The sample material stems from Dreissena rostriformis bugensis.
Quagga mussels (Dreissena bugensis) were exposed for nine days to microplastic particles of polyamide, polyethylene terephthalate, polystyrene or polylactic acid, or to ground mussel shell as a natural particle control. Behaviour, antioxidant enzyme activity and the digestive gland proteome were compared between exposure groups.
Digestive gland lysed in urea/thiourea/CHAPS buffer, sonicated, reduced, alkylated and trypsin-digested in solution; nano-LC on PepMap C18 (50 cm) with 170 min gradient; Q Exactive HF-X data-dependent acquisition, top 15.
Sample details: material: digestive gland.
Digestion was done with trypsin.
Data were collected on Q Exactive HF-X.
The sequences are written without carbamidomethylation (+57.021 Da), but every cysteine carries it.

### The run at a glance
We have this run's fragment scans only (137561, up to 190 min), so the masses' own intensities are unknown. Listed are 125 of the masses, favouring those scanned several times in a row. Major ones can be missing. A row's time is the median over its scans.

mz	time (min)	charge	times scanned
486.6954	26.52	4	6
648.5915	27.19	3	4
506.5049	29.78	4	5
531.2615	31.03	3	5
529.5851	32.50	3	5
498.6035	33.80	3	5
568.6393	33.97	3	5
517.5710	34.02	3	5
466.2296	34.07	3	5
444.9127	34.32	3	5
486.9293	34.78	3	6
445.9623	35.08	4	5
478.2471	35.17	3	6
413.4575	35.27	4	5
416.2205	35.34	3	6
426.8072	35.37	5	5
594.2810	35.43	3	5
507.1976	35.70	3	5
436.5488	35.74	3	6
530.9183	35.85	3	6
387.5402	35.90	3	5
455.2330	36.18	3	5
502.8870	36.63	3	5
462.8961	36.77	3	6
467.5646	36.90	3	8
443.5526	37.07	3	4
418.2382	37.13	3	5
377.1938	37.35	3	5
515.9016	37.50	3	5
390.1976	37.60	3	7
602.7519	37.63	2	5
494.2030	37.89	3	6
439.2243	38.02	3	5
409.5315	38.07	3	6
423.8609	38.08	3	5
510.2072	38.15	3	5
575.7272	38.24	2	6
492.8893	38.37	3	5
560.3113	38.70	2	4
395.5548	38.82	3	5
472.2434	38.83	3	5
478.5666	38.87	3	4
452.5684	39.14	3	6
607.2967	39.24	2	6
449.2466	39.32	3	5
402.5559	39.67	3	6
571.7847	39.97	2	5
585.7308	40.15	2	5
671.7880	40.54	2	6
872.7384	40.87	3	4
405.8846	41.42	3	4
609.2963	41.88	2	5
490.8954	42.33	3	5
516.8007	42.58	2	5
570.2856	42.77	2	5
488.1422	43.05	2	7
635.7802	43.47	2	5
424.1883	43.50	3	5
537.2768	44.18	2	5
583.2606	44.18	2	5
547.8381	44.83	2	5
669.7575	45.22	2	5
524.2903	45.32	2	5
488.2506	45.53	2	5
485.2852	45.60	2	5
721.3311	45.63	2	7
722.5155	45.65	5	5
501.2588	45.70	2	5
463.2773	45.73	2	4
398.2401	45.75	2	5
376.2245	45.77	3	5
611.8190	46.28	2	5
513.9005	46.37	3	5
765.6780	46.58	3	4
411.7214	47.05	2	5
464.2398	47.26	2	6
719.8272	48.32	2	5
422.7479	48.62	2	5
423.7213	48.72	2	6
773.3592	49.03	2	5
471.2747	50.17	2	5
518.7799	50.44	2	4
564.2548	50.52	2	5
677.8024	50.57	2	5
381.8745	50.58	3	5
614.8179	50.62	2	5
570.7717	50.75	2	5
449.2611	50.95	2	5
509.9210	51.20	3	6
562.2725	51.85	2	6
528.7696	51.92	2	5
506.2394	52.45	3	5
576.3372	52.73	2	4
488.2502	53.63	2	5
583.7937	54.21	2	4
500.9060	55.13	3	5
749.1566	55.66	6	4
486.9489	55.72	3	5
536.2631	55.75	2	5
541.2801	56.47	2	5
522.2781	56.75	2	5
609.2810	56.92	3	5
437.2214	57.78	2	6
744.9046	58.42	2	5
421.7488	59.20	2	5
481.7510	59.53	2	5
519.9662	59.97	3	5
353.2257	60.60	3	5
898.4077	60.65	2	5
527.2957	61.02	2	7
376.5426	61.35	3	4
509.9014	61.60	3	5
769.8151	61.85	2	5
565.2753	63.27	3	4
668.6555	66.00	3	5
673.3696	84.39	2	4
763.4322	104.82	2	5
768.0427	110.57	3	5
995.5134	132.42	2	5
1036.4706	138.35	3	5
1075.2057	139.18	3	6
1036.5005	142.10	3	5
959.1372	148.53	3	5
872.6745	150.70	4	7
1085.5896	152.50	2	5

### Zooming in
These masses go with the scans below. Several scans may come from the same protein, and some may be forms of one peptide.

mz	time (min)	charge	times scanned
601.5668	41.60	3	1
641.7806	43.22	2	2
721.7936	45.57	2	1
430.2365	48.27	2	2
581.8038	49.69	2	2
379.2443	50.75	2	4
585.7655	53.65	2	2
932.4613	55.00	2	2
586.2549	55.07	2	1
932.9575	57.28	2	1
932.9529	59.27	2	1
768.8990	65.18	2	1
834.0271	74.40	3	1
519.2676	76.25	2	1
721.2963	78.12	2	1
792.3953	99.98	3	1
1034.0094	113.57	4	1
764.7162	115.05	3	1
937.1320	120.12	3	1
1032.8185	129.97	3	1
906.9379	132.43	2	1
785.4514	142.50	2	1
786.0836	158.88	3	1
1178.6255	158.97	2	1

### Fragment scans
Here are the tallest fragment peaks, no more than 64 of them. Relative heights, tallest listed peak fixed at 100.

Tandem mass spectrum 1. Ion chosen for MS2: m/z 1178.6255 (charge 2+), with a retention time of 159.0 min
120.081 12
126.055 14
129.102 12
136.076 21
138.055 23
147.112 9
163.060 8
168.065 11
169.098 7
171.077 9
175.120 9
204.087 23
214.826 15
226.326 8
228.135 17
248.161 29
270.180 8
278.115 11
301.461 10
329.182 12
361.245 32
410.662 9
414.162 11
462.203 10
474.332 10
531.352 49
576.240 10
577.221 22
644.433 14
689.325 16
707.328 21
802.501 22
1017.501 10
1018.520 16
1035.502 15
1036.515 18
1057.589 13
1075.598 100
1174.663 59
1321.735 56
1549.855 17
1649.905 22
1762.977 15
Fragment ions: 120.081 is immonium F | 129.102 is y1-H2O | 136.076 is immonium Y | 147.112 is y1 | 171.077 is b2-H2O | 228.135 is NL internal | 248.161 is y2 | 278.115 is YN internal | 329.182 is NLT internal | 361.245 is y3 | 462.203 is b5-H2O | 474.332 is y4 | 531.352 is y5 | 576.240 is b6-H2O | 577.221 is b6-NH3 | 644.433 is y6 | 689.325 is b7-H2O | 707.328 is b7 | 802.501 is y8 | 1017.501 is b10-H2O | 1035.502 is b10 | 1057.589 is y11-H2O | 1075.598 is y11 | 1174.663 is y12 | 1321.735 is y13 | 1649.905 is y16 | 1762.977 is y17
Peptide: TSAGYNLTNLFVGSEGTLGIITK, almost certain, 99%

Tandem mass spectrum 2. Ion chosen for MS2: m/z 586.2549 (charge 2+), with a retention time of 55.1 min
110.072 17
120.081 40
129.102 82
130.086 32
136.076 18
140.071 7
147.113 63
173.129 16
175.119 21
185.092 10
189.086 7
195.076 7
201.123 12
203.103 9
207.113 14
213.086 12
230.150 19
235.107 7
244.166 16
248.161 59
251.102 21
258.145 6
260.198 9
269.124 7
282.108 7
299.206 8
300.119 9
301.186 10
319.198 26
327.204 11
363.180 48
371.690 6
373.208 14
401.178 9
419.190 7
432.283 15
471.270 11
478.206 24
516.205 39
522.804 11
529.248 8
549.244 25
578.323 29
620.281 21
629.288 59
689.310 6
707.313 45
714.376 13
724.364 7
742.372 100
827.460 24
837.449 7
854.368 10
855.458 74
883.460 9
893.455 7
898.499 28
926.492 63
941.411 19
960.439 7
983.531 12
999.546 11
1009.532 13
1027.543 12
Fragment ions: 120.081 is immonium F | 175.119 is y1 | 203.103 is a2 | 213.086 is b2-H2O | 300.119 is b3-H2O | 363.180 is y3 | 478.206 is y4 | 549.244 is y5 | 620.281 is y6 | 707.313 is y7 | 941.411 is y9
Peptide: ETSFSAAN(deam)GMR, almost certain, 99%

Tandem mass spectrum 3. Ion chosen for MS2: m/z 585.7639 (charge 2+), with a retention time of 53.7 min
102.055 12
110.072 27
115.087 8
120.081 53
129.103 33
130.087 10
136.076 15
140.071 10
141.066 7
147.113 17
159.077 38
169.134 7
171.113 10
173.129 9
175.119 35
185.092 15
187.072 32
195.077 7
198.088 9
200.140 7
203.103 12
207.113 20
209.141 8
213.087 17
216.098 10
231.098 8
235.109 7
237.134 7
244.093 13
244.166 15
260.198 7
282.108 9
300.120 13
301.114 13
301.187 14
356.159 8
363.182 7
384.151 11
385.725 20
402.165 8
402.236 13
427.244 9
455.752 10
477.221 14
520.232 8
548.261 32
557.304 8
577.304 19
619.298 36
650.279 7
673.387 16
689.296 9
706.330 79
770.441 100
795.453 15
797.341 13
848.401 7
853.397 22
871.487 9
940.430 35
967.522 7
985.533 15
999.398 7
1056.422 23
Against scan 2, the neutral mass is about 0.98 Da lighter. Recurring here: scan 2's y1 and y3. Moved by the same mass: scan 2's y4 to 477.221, y5 to 548.261, y6 to 619.298, y7 to 706.330, y9 to 940.430.
Fragment ions: 102.055 is a1 | 120.081 is immonium F | 175.119 is y1 | 203.103 is a2 | 213.087 is b2-H2O | 231.098 is b2 | 300.120 is b3-H2O | 363.182 is y3 | 477.221 is y4 | 548.261 is y5 | 619.298 is y6 | 706.330 is y7 | 853.397 is y8 | 940.430 is y9
Peptide: ETSFSAANGMR, almost certain, 99%

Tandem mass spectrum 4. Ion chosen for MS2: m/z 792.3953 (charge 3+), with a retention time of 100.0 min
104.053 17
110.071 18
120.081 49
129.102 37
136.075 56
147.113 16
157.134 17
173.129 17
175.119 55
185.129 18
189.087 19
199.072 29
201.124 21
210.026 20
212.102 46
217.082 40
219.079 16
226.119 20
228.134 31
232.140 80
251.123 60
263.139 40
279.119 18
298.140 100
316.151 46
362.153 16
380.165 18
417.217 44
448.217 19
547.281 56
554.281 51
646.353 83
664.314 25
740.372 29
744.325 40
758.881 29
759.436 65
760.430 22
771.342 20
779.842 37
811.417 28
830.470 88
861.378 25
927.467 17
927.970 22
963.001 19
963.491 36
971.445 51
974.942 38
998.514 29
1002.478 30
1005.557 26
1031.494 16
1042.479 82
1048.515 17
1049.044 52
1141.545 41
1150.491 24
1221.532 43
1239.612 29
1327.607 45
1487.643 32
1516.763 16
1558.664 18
Fragment ions: 104.053 is immonium M | 120.081 is immonium F | 175.119 is y1 | 232.140 is y2 | 251.123 is a2 | 279.119 is b2 | 298.140 is VTD-H2O internal | 316.151 is VTD internal | 362.153 is b3-H2O | 380.165 is b3 | 448.217 is y4 | 547.281 is y5 | 646.353 is y6 | 759.436 is y7 | 830.470 is y8 | 927.467 is y18++ | 927.970 is y18++ isotope | 963.001 is y19++ | 998.514 is y20++ | 1049.044 is y21++ | 1150.491 is b11 | 1221.532 is b12
Peptide: MFTAANGDRADAPNIAIVVTDGR, almost certain, 99%

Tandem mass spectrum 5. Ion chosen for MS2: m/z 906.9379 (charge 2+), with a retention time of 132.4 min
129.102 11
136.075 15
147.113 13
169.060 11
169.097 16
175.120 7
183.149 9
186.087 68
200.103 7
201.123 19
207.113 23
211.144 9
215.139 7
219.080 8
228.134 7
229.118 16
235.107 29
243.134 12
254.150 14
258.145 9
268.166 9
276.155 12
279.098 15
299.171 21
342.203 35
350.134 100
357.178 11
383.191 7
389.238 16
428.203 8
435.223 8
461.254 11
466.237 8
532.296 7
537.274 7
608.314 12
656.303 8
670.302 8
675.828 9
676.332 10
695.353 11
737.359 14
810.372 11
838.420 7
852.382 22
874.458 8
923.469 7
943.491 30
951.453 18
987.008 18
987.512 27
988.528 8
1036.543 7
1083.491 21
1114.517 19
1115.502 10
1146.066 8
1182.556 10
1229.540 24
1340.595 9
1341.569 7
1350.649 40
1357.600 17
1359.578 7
Fragment ions: 129.102 is y1-H2O | 136.075 is immonium Y | 147.113 is y1 | 201.123 is y2-NH3 | 207.113 is a2 | 235.107 is b2 | 268.166 is PAV internal | 350.134 is b3 | 461.254 is y4 | 656.303 is PAVCID internal | 675.828 is y12++ | 676.332 is y12++ isotope | 695.353 is y6 | 810.372 is y7 | 923.469 is y8 | 1083.491 is y9 | 1182.556 is y10 | 1350.649 is y12
Peptide: AYDIPAVCIDYAGWAK, almost certain, 99%

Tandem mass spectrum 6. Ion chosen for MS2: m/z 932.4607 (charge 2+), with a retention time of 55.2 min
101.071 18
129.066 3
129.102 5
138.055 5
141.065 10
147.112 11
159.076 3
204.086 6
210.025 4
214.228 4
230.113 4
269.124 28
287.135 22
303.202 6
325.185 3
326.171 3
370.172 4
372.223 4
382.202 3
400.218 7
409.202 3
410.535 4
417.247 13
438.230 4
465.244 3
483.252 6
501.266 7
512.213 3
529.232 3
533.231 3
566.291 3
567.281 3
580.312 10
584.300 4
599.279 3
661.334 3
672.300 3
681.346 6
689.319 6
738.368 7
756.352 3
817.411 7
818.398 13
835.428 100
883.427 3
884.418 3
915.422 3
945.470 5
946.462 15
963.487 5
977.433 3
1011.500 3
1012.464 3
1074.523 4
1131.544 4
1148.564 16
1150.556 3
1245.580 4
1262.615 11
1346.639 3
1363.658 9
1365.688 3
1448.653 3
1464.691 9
Fragment ions: 101.071 is immonium Q | 129.102 is y1-H2O | 141.065 is b2-H2O | 147.112 is y1 | 159.076 is b2 | 230.113 is TQ internal | 269.124 is b3-H2O | 287.135 is b3 | 303.202 is y3 | 372.223 is a4 | 400.218 is b4 | 417.247 is y4 | 483.252 is b5-H2O | 501.266 is b5 | 533.231 is PGTYN internal | 580.312 is y5 | 584.300 is b6-H2O | 756.352 is b8-NH3 | 817.411 is y8-H2O | 818.398 is y8-NH3 | 835.428 is y8 | 883.427 is b9-H2O | 884.418 is b9-NH3 | 945.470 is y9-H2O | 946.462 is y9-NH3 | 963.487 is y9 | 1012.464 is b10-NH3 | 1074.523 is y10-NH3 | 1131.544 is y11-NH3 | 1148.564 is y11 | 1245.580 is y12-NH3 | 1262.615 is y12 | 1346.639 is y13-NH3 | 1363.658 is y13 | 1464.691 is y14
Peptide: GTQLTTNGQQPGTYNGVK, almost certain, 99%

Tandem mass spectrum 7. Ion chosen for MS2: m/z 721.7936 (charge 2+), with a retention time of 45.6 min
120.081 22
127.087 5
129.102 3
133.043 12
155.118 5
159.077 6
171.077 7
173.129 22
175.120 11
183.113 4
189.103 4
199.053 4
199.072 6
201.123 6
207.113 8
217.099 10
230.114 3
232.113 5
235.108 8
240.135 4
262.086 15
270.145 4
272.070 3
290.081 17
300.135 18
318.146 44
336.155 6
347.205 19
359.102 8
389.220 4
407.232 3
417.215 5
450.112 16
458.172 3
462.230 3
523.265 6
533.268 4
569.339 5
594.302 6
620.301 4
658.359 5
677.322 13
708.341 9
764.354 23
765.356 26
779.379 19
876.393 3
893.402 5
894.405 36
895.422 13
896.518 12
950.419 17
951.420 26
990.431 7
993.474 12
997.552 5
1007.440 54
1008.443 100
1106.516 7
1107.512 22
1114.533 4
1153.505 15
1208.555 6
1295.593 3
Fragment ions: 133.043 is a1 | 175.120 is y1 | 262.086 is a2 | 272.070 is b2-H2O | 290.081 is b2 | 450.112 is b3 | 523.265 is y4 | 594.302 is y5 | 708.341 is y6 | 779.379 is y7 | 876.393 is y8-H2O | 894.405 is y8 | 993.474 is y9 | 1153.505 is y10
Peptide: CECVDANAGQYR, almost certain, 99%
Further peaks fit a co-eluting peptide: FSTVGGESGSADTAR (2+), giving 235.108 is b2 | 336.155 is b3 | 347.205 is y3 | 462.230 is y4 | 533.268 is y5 | 620.301 is y6 | 677.322 is y7 | 764.354 is y8 | 893.402 is y9 | 950.419 is y10 | 1007.440 is y11

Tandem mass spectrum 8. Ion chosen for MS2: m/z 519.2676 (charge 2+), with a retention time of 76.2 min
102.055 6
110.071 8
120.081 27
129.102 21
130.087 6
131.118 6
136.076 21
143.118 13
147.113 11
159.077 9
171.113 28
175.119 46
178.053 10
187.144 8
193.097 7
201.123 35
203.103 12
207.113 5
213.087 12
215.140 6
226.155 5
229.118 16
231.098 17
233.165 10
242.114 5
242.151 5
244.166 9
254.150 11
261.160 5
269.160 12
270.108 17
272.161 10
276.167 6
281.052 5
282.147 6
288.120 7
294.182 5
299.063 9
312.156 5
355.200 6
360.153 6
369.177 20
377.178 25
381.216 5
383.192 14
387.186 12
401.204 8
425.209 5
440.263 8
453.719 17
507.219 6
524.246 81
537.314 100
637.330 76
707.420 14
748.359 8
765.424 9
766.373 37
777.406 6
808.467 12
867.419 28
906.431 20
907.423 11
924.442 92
Fragment ions: 102.055 is immonium E | 120.081 is immonium F | 143.118 is a2 | 159.077 is GT internal | 171.113 is b2 | 175.119 is y1 | 203.103 is TE-CO internal | 213.087 is TE-H2O internal | 231.098 is TE internal | 233.165 is IF-CO internal | 244.166 is a3 | 254.150 is b3-H2O | 261.160 is IF internal | 270.108 is GTE-H2O internal | 272.161 is b3 | 288.120 is GTE internal | 360.153 is y3-NH3 | 377.178 is y3 | 383.192 is b4-H2O | 401.204 is b4 | 425.209 is y7-H2O++ | 453.719 is y8-H2O++ | 507.219 is y4-NH3 | 524.246 is y4 | 637.330 is y5 | 748.359 is y6-H2O | 766.373 is y6 | 867.419 is y7 | 906.431 is y8-H2O | 907.423 is y8-NH3 | 924.442 is y8
Peptide: IGTEIFSDR, almost certain, 99%

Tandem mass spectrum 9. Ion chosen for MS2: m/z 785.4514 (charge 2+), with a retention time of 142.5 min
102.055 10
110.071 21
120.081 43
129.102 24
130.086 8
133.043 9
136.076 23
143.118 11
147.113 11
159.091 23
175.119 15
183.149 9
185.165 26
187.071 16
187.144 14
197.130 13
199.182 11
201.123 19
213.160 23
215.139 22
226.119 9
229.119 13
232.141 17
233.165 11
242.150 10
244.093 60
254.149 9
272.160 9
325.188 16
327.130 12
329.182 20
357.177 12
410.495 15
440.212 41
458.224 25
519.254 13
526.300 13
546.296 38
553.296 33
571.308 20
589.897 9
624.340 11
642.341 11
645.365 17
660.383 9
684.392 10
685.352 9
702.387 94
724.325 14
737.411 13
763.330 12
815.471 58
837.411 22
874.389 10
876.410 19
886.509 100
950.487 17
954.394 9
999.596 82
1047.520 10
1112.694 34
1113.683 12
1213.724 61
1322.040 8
Fragment ions: 175.119 is y1 | 187.071 is b2 | 187.144 is IT-CO internal | 197.130 is IT-H2O internal | 215.139 is IT internal | 232.141 is y2 | 242.150 is AGI internal | 244.093 is b3 | 254.149 is GIT-H2O internal | 272.160 is GIT internal | 329.182 is a4 | 357.177 is b4 | 440.212 is b5-H2O | 458.224 is b5 | 546.296 is y6 | 553.296 is b6-H2O | 571.308 is b6 | 645.365 is y7 | 684.392 is b7 | 702.387 is y8 | 815.471 is y9 | 886.509 is y10 | 999.596 is y11 | 1213.724 is y13
Peptide: DAGITLLAIGVGSGIGR, almost certain, 99%

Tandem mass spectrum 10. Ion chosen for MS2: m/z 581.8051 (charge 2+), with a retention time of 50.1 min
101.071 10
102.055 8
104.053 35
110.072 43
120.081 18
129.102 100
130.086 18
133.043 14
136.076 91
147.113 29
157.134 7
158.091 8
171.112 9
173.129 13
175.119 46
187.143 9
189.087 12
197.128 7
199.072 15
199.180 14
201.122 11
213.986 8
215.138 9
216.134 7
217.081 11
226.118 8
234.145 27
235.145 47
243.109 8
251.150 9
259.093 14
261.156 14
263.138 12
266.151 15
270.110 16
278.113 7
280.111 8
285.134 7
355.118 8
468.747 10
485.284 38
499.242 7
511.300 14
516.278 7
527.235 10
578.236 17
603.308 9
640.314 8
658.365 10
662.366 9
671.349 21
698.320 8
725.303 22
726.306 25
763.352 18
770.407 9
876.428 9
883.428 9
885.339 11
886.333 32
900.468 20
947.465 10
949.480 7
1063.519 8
Fragment ions: 101.071 is immonium Q | 110.072 is immonium H | 120.081 is immonium F | 129.102 is y1-H2O | 130.086 is y1-NH3 | 136.076 is immonium Y | 147.113 is y1 | 235.145 is a2 | 261.156 is y2 | 263.138 is b2 | 511.300 is y4 | 527.235 is NQFH internal | 658.365 is y5 | 900.468 is y7 | 1063.519 is y8
Peptide: VYNQFHLNK, almost certain, 99%

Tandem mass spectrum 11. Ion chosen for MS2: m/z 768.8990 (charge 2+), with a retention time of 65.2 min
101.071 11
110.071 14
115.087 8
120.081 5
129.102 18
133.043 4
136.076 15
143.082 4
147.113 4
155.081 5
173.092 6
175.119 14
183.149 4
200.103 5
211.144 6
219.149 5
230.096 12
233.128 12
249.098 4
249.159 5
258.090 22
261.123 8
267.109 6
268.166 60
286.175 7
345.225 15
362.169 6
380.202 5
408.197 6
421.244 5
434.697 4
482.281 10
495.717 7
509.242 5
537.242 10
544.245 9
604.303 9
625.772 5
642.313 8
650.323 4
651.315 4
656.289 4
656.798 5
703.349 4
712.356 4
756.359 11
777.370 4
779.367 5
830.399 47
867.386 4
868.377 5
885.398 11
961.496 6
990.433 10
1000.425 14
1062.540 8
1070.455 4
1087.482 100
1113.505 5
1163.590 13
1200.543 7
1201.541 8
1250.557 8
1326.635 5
Fragment ions: 129.102 is y1-H2O | 136.076 is immonium Y | 147.113 is y1 | 183.149 is a2 | 211.144 is b2 | 703.349 is y14-H2O++ | 712.356 is y14++ | 961.496 is y10 | 1062.540 is y11 | 1163.590 is y12
Peptide: IPYTTGGTNTAEAIK, highly likely, 90%
Further peaks fit a co-eluting peptide: ATLYPCPETAQER (2+), giving 173.092 is b2 | 175.119 is y1 | 286.175 is b3 | 604.303 is y5 | 830.399 is y7 | 990.433 is y8 | 1087.482 is y9

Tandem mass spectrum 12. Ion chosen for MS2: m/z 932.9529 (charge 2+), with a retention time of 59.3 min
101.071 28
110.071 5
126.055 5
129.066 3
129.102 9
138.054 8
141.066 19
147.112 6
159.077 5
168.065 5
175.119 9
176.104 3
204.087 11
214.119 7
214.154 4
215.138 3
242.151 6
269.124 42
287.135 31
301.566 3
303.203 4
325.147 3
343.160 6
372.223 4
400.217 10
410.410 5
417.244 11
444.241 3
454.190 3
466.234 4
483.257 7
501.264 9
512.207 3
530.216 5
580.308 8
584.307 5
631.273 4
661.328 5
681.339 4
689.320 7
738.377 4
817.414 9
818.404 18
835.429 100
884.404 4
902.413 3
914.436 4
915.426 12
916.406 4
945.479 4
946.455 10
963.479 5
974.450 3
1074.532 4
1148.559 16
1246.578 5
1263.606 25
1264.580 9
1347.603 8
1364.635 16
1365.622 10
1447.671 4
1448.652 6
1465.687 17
Relative to scan 6, the neutral mass is about 0.98 Da heavier. The peaks in common include scan 6's b5, y1, y3, y4, y5, y8, y9 and y11. Shifted by that mass: that scan's y12 to 1263.606, y13 to 1364.635, y14 to 1465.687.
Fragment ions: 101.071 is immonium Q | 129.102 is y1-H2O | 141.066 is b2-H2O | 147.112 is y1 | 159.077 is b2 | 214.154 is QL-CO internal | 215.138 is LT internal | 242.151 is QL internal | 269.124 is b3-H2O | 287.135 is b3 | 303.203 is y3 | 372.223 is a4 | 400.217 is b4 | 417.244 is y4 | 444.241 is TQLT internal | 483.257 is b5-H2O | 501.264 is b5 | 580.308 is y5 | 584.307 is b6-H2O | 738.377 is y7 | 817.414 is y8-H2O | 818.404 is y8-NH3 | 835.429 is y8 | 884.404 is b9-H2O | 902.413 is b9 | 945.479 is y9-H2O | 946.455 is y9-NH3 | 963.479 is y9 | 1074.532 is y10-NH3 | 1148.559 is y11 | 1246.578 is y12-NH3 | 1263.606 is y12 | 1347.603 is y13-NH3 | 1364.635 is y13 | 1447.671 is y14-H2O | 1448.652 is b14 | 1465.687 is y14
Peptide: GTQLTTN(deam)GQQPGTYNGVK, almost certain, 98%

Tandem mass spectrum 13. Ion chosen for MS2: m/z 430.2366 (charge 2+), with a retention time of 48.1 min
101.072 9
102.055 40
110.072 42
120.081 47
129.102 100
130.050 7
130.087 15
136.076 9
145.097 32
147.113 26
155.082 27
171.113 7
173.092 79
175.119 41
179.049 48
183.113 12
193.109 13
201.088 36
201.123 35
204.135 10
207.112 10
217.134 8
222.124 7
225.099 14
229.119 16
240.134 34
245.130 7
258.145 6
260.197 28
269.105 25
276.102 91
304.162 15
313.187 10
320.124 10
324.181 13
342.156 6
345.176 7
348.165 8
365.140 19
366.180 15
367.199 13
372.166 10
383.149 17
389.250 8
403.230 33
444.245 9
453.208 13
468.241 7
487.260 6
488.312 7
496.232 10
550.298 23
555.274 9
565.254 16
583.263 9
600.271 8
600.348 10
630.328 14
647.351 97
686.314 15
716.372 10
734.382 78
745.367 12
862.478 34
Fragment ions: 110.072 is immonium H | 120.081 is immonium F | 129.102 is y1-H2O | 130.087 is y1-NH3 | 147.113 is y1 | 207.112 is a2 | 260.197 is y2 | 313.187 is y5++ | 372.166 is b3 | 488.312 is y4
Peptide: FSHLDLK, highly likely, 90%

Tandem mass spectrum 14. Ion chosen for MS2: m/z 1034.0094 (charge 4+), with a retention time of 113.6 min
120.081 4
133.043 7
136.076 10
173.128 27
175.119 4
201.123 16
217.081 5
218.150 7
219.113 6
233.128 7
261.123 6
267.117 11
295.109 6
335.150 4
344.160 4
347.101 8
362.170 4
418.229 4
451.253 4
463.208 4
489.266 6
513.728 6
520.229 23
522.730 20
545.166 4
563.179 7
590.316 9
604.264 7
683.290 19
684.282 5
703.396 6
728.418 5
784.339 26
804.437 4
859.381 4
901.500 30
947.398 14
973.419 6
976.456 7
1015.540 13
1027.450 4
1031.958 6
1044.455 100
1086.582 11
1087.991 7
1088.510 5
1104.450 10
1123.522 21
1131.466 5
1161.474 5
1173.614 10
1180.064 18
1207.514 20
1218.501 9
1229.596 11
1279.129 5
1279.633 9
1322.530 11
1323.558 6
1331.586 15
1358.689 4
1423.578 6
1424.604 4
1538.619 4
Fragment ions: 120.081 is immonium F | 136.076 is immonium Y | 201.123 is y2-NH3 | 218.150 is y2 | 267.117 is a2 | 295.109 is b2 | 418.229 is y4 | 451.253 is y9++ | 489.266 is y5 | 590.316 is y6 | 703.396 is y7 | 804.437 is y8 | 901.500 is y9 | 1015.540 is y10 | 1086.582 is y11 | 1087.991 is b20++ | 1123.522 is b21++ | 1173.614 is y12 | 1180.064 is b22++ | 1229.596 is b23++ | 1279.129 is b24++ | 1279.633 is y38+++ | 1358.689 is y14
Peptide: YMATDSFTAAHGDRP(ox)NVPNIAIVVTDGQSANPTLTAAEAK isolated at M+2, less likely, 25%; else YMATDSFTAAHGDRPNVP(ox)NIAIVVTDGQSANPTLTAAEAK isolated at M+2, less likely, 25%; else YMATDSFTAAH(ox)GDRPNVPNIAIVVTDGQSANPTLTAAEAK isolated at M+2, less likely, 20%; else YM(ox)ATDSFTAAHGDRPNVPNIAIVVTDGQSANPTLTAAEAK isolated at M+2, less likely, 15%
Too few site-determining ions to place the modification firmly.

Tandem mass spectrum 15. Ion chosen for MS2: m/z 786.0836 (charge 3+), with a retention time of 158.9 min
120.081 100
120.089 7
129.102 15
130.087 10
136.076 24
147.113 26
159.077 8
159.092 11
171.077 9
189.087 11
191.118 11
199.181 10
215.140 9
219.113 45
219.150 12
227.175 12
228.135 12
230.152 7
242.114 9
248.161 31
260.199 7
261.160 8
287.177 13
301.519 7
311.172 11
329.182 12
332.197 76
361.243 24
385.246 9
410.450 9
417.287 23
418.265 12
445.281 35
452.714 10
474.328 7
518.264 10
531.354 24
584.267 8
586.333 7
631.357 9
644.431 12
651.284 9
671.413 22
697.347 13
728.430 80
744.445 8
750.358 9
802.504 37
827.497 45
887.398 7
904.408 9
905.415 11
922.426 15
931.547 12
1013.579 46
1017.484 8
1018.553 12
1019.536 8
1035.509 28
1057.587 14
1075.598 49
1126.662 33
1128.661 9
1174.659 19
Same neutral mass as scan 1, in a different charge state and at about the same time. The peaks in common include that scan's y2, y3, y4, y5, y6, y8, y11 and y12.
Fragment ions: 120.081 is immonium F | 129.102 is y1-H2O | 130.087 is y1-NH3 | 136.076 is immonium Y | 147.113 is y1 | 159.077 is SA internal | 171.077 is b2-H2O | 189.087 is b2 | 199.181 is II-CO internal | 215.140 is LT internal | 227.175 is II internal | 228.135 is NL internal | 230.152 is y2-H2O | 242.114 is b3-H2O | 248.161 is y2 | 261.160 is LF internal | 311.172 is NLT-H2O internal | 329.182 is NLT internal | 361.243 is y3 | 385.246 is TLGI internal | 474.328 is y4 | 531.354 is y5 | 644.431 is y6 | 802.504 is y8 | 904.408 is b9-H2O | 922.426 is b9 | 931.547 is y9 | 1035.509 is b10 | 1057.587 is y11-H2O | 1075.598 is y11 | 1174.659 is y12
Peptide: TSAGYNLTNLFVGSEGTLGIITK, almost certain, 99%

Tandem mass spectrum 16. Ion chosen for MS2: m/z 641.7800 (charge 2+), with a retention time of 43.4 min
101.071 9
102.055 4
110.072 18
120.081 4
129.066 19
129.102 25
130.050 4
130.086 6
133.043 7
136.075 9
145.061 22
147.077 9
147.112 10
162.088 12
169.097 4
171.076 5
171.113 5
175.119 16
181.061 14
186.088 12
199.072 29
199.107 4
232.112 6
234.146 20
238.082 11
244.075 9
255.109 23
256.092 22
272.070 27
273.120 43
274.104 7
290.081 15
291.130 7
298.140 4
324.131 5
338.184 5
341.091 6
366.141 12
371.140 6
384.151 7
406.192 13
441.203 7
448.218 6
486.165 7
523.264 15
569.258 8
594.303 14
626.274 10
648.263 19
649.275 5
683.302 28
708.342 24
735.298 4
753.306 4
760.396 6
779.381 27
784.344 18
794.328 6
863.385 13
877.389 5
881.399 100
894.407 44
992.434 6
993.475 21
Against scan 7, this peptide measures about 160.03 Da lighter. The peaks in common include scan 7's y1, y4, y5, y6, y7, y8 and y9. Moved by the same mass: scan 7's b3 to 290.081 (b2 here).
Fragment ions: 101.071 is immonium Q | 102.055 is a1 | 133.043 is immonium C(cam) | 136.075 is immonium Y | 175.119 is y1 | 272.070 is b2-H2O | 290.081 is b2 | 338.184 is y2 | 371.140 is b3-H2O | 486.165 is b4-H2O | 523.264 is y4 | 594.303 is y5 | 708.342 is y6 | 779.381 is y7 | 877.389 is y8-NH3 | 894.407 is y8 | 993.475 is y9
Peptide: ECVDANAGQYR, almost certain, 99%

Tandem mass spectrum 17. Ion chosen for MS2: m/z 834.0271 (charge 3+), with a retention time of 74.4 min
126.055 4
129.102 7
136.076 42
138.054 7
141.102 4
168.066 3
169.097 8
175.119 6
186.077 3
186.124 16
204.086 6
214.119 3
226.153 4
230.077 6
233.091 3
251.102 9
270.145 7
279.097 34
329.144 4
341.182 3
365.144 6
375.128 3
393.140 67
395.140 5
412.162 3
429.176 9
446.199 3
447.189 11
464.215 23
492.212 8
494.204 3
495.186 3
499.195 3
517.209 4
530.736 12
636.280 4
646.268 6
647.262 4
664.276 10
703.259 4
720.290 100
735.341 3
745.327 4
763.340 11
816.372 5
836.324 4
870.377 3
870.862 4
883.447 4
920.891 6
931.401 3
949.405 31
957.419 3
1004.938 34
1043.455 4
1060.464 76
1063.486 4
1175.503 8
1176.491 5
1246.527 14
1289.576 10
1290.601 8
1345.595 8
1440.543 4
Fragment ions: 136.076 is immonium Y | 141.102 is PA-CO internal | 169.097 is PA internal | 175.119 is y1 | 186.124 is NV-CO internal | 214.119 is NV internal | 226.153 is PK internal | 230.077 is DN internal | 251.102 is a2 | 270.145 is PAT internal | 279.097 is b2 | 329.144 is DNV internal | 341.182 is DPK internal | 365.144 is a3 | 375.128 is b3-H2O | 393.140 is b3 | 395.140 is CSF internal | 464.215 is a4 | 492.212 is b4 | 494.204 is CSFV internal | 517.209 is PATCS internal | 530.736 is y8++ | 664.276 is PATCSF internal | 703.259 is y5-NH3 | 720.290 is y5 | 920.891 is y15++ | 1004.938 is y17++ | 1060.464 is y8 | 1246.527 is y10 | 1345.595 is y11
Peptide: YDNVPATCSFVADPKDPQCCR, almost certain, 99%

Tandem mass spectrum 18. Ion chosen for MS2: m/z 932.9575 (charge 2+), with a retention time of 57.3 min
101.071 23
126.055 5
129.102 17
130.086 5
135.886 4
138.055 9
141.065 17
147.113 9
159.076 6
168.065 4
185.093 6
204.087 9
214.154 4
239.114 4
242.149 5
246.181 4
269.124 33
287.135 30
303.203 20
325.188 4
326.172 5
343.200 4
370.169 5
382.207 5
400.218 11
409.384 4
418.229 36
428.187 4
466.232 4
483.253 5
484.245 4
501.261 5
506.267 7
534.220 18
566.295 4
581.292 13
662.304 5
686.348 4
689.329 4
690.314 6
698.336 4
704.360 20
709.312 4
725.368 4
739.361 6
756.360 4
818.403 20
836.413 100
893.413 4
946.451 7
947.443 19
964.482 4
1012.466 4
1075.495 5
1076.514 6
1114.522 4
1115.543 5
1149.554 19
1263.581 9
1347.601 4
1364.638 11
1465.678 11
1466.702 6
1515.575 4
The same precursor as scan 12, but 2 min earlier. A modification may sit on another residue here, which would move the fragments between the two sites. The peaks in common include scan 12's b2, b3, b4, b5, y1, y3, y13 and y14.
Fragment ions: 101.071 is immonium Q | 129.102 is y1-H2O | 130.086 is y1-NH3 | 141.065 is b2-H2O | 147.113 is y1 | 159.076 is b2 | 214.154 is QL-CO internal | 242.149 is QL internal | 246.181 is y2 | 269.124 is b3-H2O | 287.135 is b3 | 303.203 is y3 | 325.188 is TQL-H2O internal | 343.200 is TQL internal | 382.207 is b4-H2O | 400.218 is b4 | 418.229 is y4 | 428.187 is NGQQ internal | 483.253 is b5-H2O | 484.245 is b5-NH3 | 501.261 is b5 | 534.220 is PGTYN(deam) internal | 581.292 is y5 | 739.361 is y7 | 818.403 is y8-H2O | 836.413 is y8 | 947.443 is y9-NH3 | 1012.466 is b10-NH3 | 1075.495 is y10-NH3 | 1149.554 is y11 | 1364.638 is y13 | 1465.678 is y14
Peptide: GTQLTTNGQQPGTYN(deam)GVK, almost certain, 99%

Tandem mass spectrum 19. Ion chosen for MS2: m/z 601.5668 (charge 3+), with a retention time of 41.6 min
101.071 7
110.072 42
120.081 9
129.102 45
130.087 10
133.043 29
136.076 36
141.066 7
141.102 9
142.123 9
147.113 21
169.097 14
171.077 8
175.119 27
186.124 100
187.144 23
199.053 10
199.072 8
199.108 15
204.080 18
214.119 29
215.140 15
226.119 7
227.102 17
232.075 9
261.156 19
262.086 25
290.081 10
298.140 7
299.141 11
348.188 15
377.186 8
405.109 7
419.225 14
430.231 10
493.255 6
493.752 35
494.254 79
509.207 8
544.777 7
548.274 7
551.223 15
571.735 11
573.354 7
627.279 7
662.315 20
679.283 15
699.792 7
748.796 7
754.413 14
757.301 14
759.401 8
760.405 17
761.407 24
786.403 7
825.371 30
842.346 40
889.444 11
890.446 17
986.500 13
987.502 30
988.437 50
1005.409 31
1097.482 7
Fragment ions: 101.071 is immonium Q | 110.072 is immonium H | 133.043 is a1 | 136.076 is immonium Y | 175.119 is y1 | 262.086 is a2 | 290.081 is b2 | 405.109 is b3 | 551.223 is y4 | 571.735 is y8++ | 679.283 is y5 | 699.792 is y11++ | 748.796 is y12-NH3++ | 757.301 is y12++ | 842.346 is y6 | 1005.409 is y7
Peptide: CEDAANHYYQCTDR, almost certain, 99%

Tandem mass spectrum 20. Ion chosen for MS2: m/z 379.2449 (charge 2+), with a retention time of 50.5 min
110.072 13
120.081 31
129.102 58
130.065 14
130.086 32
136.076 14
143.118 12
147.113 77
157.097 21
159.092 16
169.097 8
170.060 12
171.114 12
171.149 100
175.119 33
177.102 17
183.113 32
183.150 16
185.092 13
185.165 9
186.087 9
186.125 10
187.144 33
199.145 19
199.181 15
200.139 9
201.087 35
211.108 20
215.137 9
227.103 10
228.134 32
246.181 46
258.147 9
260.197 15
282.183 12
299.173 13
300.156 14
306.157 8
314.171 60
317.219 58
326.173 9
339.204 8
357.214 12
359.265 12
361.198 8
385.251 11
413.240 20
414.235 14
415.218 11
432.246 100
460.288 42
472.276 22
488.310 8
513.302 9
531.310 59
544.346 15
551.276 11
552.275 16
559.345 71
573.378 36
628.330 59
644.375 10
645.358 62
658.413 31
Fragment ions: 129.102 is y1-H2O | 130.086 is y1-NH3 | 147.113 is y1 | 171.149 is a2 | 199.145 is b2 | 246.181 is y2 | 300.156 is VAE internal | 314.171 is AEL internal | 359.265 is y3 | 413.240 is VAEL internal | 488.310 is y4 | 559.345 is y5 | 658.413 is y6
Peptide: VVAELVK, almost certain, 99%

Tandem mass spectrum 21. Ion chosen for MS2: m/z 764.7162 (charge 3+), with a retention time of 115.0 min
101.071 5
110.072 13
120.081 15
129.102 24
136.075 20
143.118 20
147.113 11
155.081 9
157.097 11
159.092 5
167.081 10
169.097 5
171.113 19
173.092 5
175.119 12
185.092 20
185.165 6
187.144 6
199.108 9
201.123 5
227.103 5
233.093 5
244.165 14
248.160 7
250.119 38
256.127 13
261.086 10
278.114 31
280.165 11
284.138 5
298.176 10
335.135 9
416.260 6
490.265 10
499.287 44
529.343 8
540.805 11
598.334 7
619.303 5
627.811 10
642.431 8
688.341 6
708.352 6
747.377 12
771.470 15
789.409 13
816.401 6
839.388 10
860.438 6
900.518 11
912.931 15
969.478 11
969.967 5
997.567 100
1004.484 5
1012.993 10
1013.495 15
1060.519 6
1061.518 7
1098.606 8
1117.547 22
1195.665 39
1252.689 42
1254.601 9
Fragment ions: 101.071 is immonium Q | 110.072 is immonium H | 120.081 is immonium F | 129.102 is y1-H2O | 143.118 is a2 | 147.113 is y1 | 171.113 is b2 | 248.160 is y2 | 256.127 is APS internal | 280.165 is PSL-H2O internal | 298.176 is PSL internal | 490.265 is y4 | 619.303 is y5 | 627.811 is y12++ | 789.409 is y7 | 839.388 is y15++ | 860.438 is y8 | 912.931 is y16++ | 969.478 is y17++ | 1004.484 is y18-NH3++ | 1012.993 is y18++ | 1013.495 is y18++ isotope | 1060.519 is y10 | 1061.518 is y19++ | 1117.547 is y11 | 1254.601 is y12
Peptide: VAPSLFFEFHGAEAGLENQTK, almost certain, 99%

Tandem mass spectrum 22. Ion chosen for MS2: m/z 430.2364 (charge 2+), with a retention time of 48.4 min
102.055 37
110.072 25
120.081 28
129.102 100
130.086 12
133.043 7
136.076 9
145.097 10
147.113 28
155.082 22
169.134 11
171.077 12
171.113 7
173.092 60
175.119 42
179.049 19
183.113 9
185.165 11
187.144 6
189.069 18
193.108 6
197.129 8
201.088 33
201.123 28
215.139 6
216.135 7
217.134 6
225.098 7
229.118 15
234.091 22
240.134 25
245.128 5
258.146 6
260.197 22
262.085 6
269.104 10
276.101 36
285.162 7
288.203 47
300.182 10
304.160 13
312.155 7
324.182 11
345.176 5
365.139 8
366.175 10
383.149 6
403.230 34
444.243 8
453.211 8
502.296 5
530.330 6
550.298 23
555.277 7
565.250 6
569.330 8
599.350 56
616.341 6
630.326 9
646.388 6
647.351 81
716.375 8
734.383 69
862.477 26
Fragment ions: 145.097 is a2 | 155.082 is b2-H2O | 173.092 is b2 | 175.119 is y1 | 288.203 is y2 | 300.182 is y5++ | 312.155 is PVD internal | 403.230 is y3 | 502.296 is y4 | 599.350 is y5
Peptide: ATSPVDLR isolated at M+1, highly likely, 90%

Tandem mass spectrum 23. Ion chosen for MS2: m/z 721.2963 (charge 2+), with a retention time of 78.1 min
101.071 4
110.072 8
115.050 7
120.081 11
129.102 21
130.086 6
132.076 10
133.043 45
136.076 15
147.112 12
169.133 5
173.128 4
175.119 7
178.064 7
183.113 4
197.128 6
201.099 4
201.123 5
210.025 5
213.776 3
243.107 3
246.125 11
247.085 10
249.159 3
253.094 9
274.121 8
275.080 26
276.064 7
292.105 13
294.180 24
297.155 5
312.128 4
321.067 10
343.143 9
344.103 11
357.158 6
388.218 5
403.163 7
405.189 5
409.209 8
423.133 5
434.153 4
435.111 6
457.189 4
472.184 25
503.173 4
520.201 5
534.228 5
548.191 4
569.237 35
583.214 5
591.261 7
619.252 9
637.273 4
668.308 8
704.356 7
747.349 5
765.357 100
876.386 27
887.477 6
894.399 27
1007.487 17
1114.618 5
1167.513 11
Fragment ions: 115.050 is b2 | 120.081 is immonium F | 129.102 is y1-H2O | 130.086 is y1-NH3 | 133.043 is immonium C(cam) | 147.112 is y1 | 169.133 is PV-CO internal | 197.128 is PV internal | 246.125 is CL-CO internal | 247.085 is a3 | 274.121 is CL internal | 275.080 is b3 | 276.064 is CD internal | 294.180 is y2 | 321.067 is CC internal | 357.158 is PVC internal | 403.163 is CLE internal | 409.209 is y3 | 423.133 is CDF internal | 434.153 is CCL internal | 435.111 is b4 | 472.184 is PVCD internal | 520.201 is a5 | 548.191 is b5 | 569.237 is y4 | 619.252 is PVCDF internal | 668.308 is y5 | 747.349 is y6-H2O | 765.357 is y6 | 876.386 is y7-H2O | 894.399 is y7 | 1007.487 is y8 | 1167.513 is y9
Peptide: GGCCLEPVCDFK, almost certain, 99%

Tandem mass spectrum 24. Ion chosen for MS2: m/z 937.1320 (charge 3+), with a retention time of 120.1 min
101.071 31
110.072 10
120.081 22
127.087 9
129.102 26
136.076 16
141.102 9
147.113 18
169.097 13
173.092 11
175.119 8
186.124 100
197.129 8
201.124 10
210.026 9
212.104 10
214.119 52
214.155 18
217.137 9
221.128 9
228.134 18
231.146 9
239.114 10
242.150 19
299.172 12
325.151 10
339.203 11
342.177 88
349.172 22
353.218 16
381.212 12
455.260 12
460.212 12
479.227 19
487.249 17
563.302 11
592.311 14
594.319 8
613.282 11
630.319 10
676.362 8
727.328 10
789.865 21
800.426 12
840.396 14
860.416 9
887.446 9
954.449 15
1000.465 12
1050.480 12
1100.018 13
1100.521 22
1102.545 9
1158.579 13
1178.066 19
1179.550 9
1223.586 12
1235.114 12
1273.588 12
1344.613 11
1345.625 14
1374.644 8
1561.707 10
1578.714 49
Fragment ions: 101.071 is immonium Q | 110.072 is immonium H | 120.081 is immonium F | 129.102 is y1-H2O | 147.113 is y1 | 173.092 is AT internal | 186.124 is a2 | 201.124 is VT internal | 214.119 is b2 | 214.155 is QI-CO internal | 228.134 is VQ internal | 239.114 is TH internal | 242.150 is QI internal | 299.172 is QIG internal | 325.151 is b3-NH3 | 342.177 is b3 | 455.260 is b4 | 594.319 is b6-NH3 | 613.282 is y5 | 727.328 is y6 | 789.865 is y13++ | 840.396 is y14++ | 954.449 is y8 | 1050.480 is y18++ | 1100.018 is y19++ | 1100.521 is y19++ isotope | 1178.066 is y21++ | 1344.613 is y11 | 1345.625 is y11 isotope | 1561.707 is y13-NH3 | 1578.714 is y13
Peptide: NVQIGVVTFATTPHNEFNLNTHP(ox)DK, about even, 40%; else NVQIGVVTFATTPHNEFNLNTH(ox)PDK, less likely, 30%
Too few site-determining ions to place the modification firmly.

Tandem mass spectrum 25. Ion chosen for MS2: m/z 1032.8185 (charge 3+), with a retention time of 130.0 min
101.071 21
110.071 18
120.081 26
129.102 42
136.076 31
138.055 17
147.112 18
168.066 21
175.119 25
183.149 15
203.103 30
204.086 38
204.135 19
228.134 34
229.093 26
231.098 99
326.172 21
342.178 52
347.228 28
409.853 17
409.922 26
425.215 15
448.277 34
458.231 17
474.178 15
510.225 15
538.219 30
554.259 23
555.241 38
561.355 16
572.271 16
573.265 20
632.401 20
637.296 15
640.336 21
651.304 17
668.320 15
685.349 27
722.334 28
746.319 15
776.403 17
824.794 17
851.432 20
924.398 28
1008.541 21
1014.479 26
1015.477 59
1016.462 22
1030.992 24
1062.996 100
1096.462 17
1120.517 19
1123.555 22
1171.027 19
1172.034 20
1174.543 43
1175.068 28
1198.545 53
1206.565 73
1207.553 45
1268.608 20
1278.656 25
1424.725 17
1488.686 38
Fragment ions: 110.071 is immonium H | 120.081 is immonium F | 129.102 is y1-H2O | 136.076 is immonium Y | 147.112 is y1 | 203.103 is a2 | 228.134 is LN internal | 229.093 is NN internal | 231.098 is b2 | 326.172 is b3-H2O | 342.178 is LNN internal | 347.228 is y3 | 425.215 is STHV internal | 448.277 is y4 | 458.231 is b4 | 554.259 is b5-H2O | 555.241 is b5-NH3 | 561.355 is y5 | 572.271 is b5 | 632.401 is y6 | 637.296 is PDSTHV internal | 668.320 is b6-NH3 | 685.349 is b6 | 1008.541 is y9 | 1014.479 is y18++ | 1062.996 is y19++ | 1120.517 is y20++ | 1123.555 is y10 | 1171.027 is y21++ | 1206.565 is y22++ | 1488.686 is y13
Peptide: TELNNIATDPDSTHVYMADNFDALTSLK, almost certain, 99%

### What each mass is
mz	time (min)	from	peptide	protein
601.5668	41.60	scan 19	CEDAANHYYQCTDR	Uncharacterized protein (A0A9D4E9N2)
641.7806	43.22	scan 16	ECVDANAGQYR	Uncharacterized protein (A0A9D4E9N2)
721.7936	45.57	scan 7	CECVDANAGQYR	Uncharacterized protein (A0A9D4E9N2)
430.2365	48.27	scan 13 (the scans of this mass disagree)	FSHLDLK	Probable D-lactate dehydrogenase, mitochondrial (A0A9D4IDV7)
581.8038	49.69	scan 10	VYNQFHLNK	Uncharacterized protein (A0A9D4E9N2)
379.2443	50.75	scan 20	VVAELVK	Probable D-lactate dehydrogenase, mitochondrial (A0A9D4IDV7)
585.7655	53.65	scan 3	ETSFSAANGMR	Uncharacterized protein (A0A9D4E9N2)
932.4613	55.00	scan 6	GTQLTTNGQQPGTYNGVK	Uncharacterized protein (A0A9D4E9N2)
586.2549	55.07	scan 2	ETSFSAAN(deam)GMR	Uncharacterized protein (A0A9D4E9N2)
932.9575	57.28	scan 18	GTQLTTNGQQPGTYN(deam)GVK	Uncharacterized protein (A0A9D4E9N2)
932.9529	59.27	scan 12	GTQLTTN(deam)GQQPGTYNGVK	Uncharacterized protein (A0A9D4E9N2)
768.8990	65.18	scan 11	IPYTTGGTNTAEAIK	Uncharacterized protein (A0A9D4E9N2)
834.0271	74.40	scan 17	YDNVPATCSFVADPKDPQCCR	Uncharacterized protein (A0A9D4E9N2)
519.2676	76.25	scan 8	IGTEIFSDR	Uncharacterized protein (A0A9D4E9N2)
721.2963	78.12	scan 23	GGCCLEPVCDFK	Uncharacterized protein (A0A9D4E9N2)
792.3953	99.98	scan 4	MFTAANGDRADAPNIAIVVTDGR	Uncharacterized protein (A0A9D4E9N2)
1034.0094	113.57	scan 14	YMATDSFTAAHGDRP(ox)NVPNIAIVVTDGQSANPTLTAAEAK isolated at M+2 (site uncertain)	Uncharacterized protein (A0A9D4E9N2)
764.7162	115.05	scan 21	VAPSLFFEFHGAEAGLENQTK	Probable D-lactate dehydrogenase, mitochondrial (A0A9D4IDV7)
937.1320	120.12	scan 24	NVQIGVVTFATTPHNEFNLNTHP(ox)DK (only a guess)	Uncharacterized protein (A0A9D4E9N2), if the peptide is right
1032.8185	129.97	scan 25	TELNNIATDPDSTHVYMADNFDALTSLK	Uncharacterized protein (A0A9D4E9N2)
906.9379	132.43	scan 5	AYDIPAVCIDYAGWAK	Uncharacterized protein (A0A9D4E9N2)
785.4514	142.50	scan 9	DAGITLLAIGVGSGIGR	Uncharacterized protein (A0A9D4E9N2)
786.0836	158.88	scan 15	TSAGYNLTNLFVGSEGTLGIITK	Probable D-lactate dehydrogenase, mitochondrial (A0A9D4IDV7)
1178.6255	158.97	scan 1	TSAGYNLTNLFVGSEGTLGIITK	Probable D-lactate dehydrogenase, mitochondrial (A0A9D4IDV7)

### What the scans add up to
- Scans 1, 13, 15, 20 and 21: 4 peptides of Probable D-lactate dehydrogenase, mitochondrial (DPMN_171111, A0A9D4IDV7, Dreissena polymorpha). These scans cover residues 198-220 and 276-310 of its 471 residues.
- Scans 2, 3, 4, 5, 6, 7, 8, 9, 10, 11, 12, 14, 16, 17, 18, 19, 23 and 25: 15 peptides of Uncharacterized protein (DPMN_176532, A0A9D4E9N2, Dreissena polymorpha). These scans cover residues 351-359, 391-401, 576-630, 634-678, 743-751, 794-816, 916-931, 1054-1083, 1482-1493, 1572-1585 and 1589-1609 of its 1687 residues. Scan 24 may belong here too.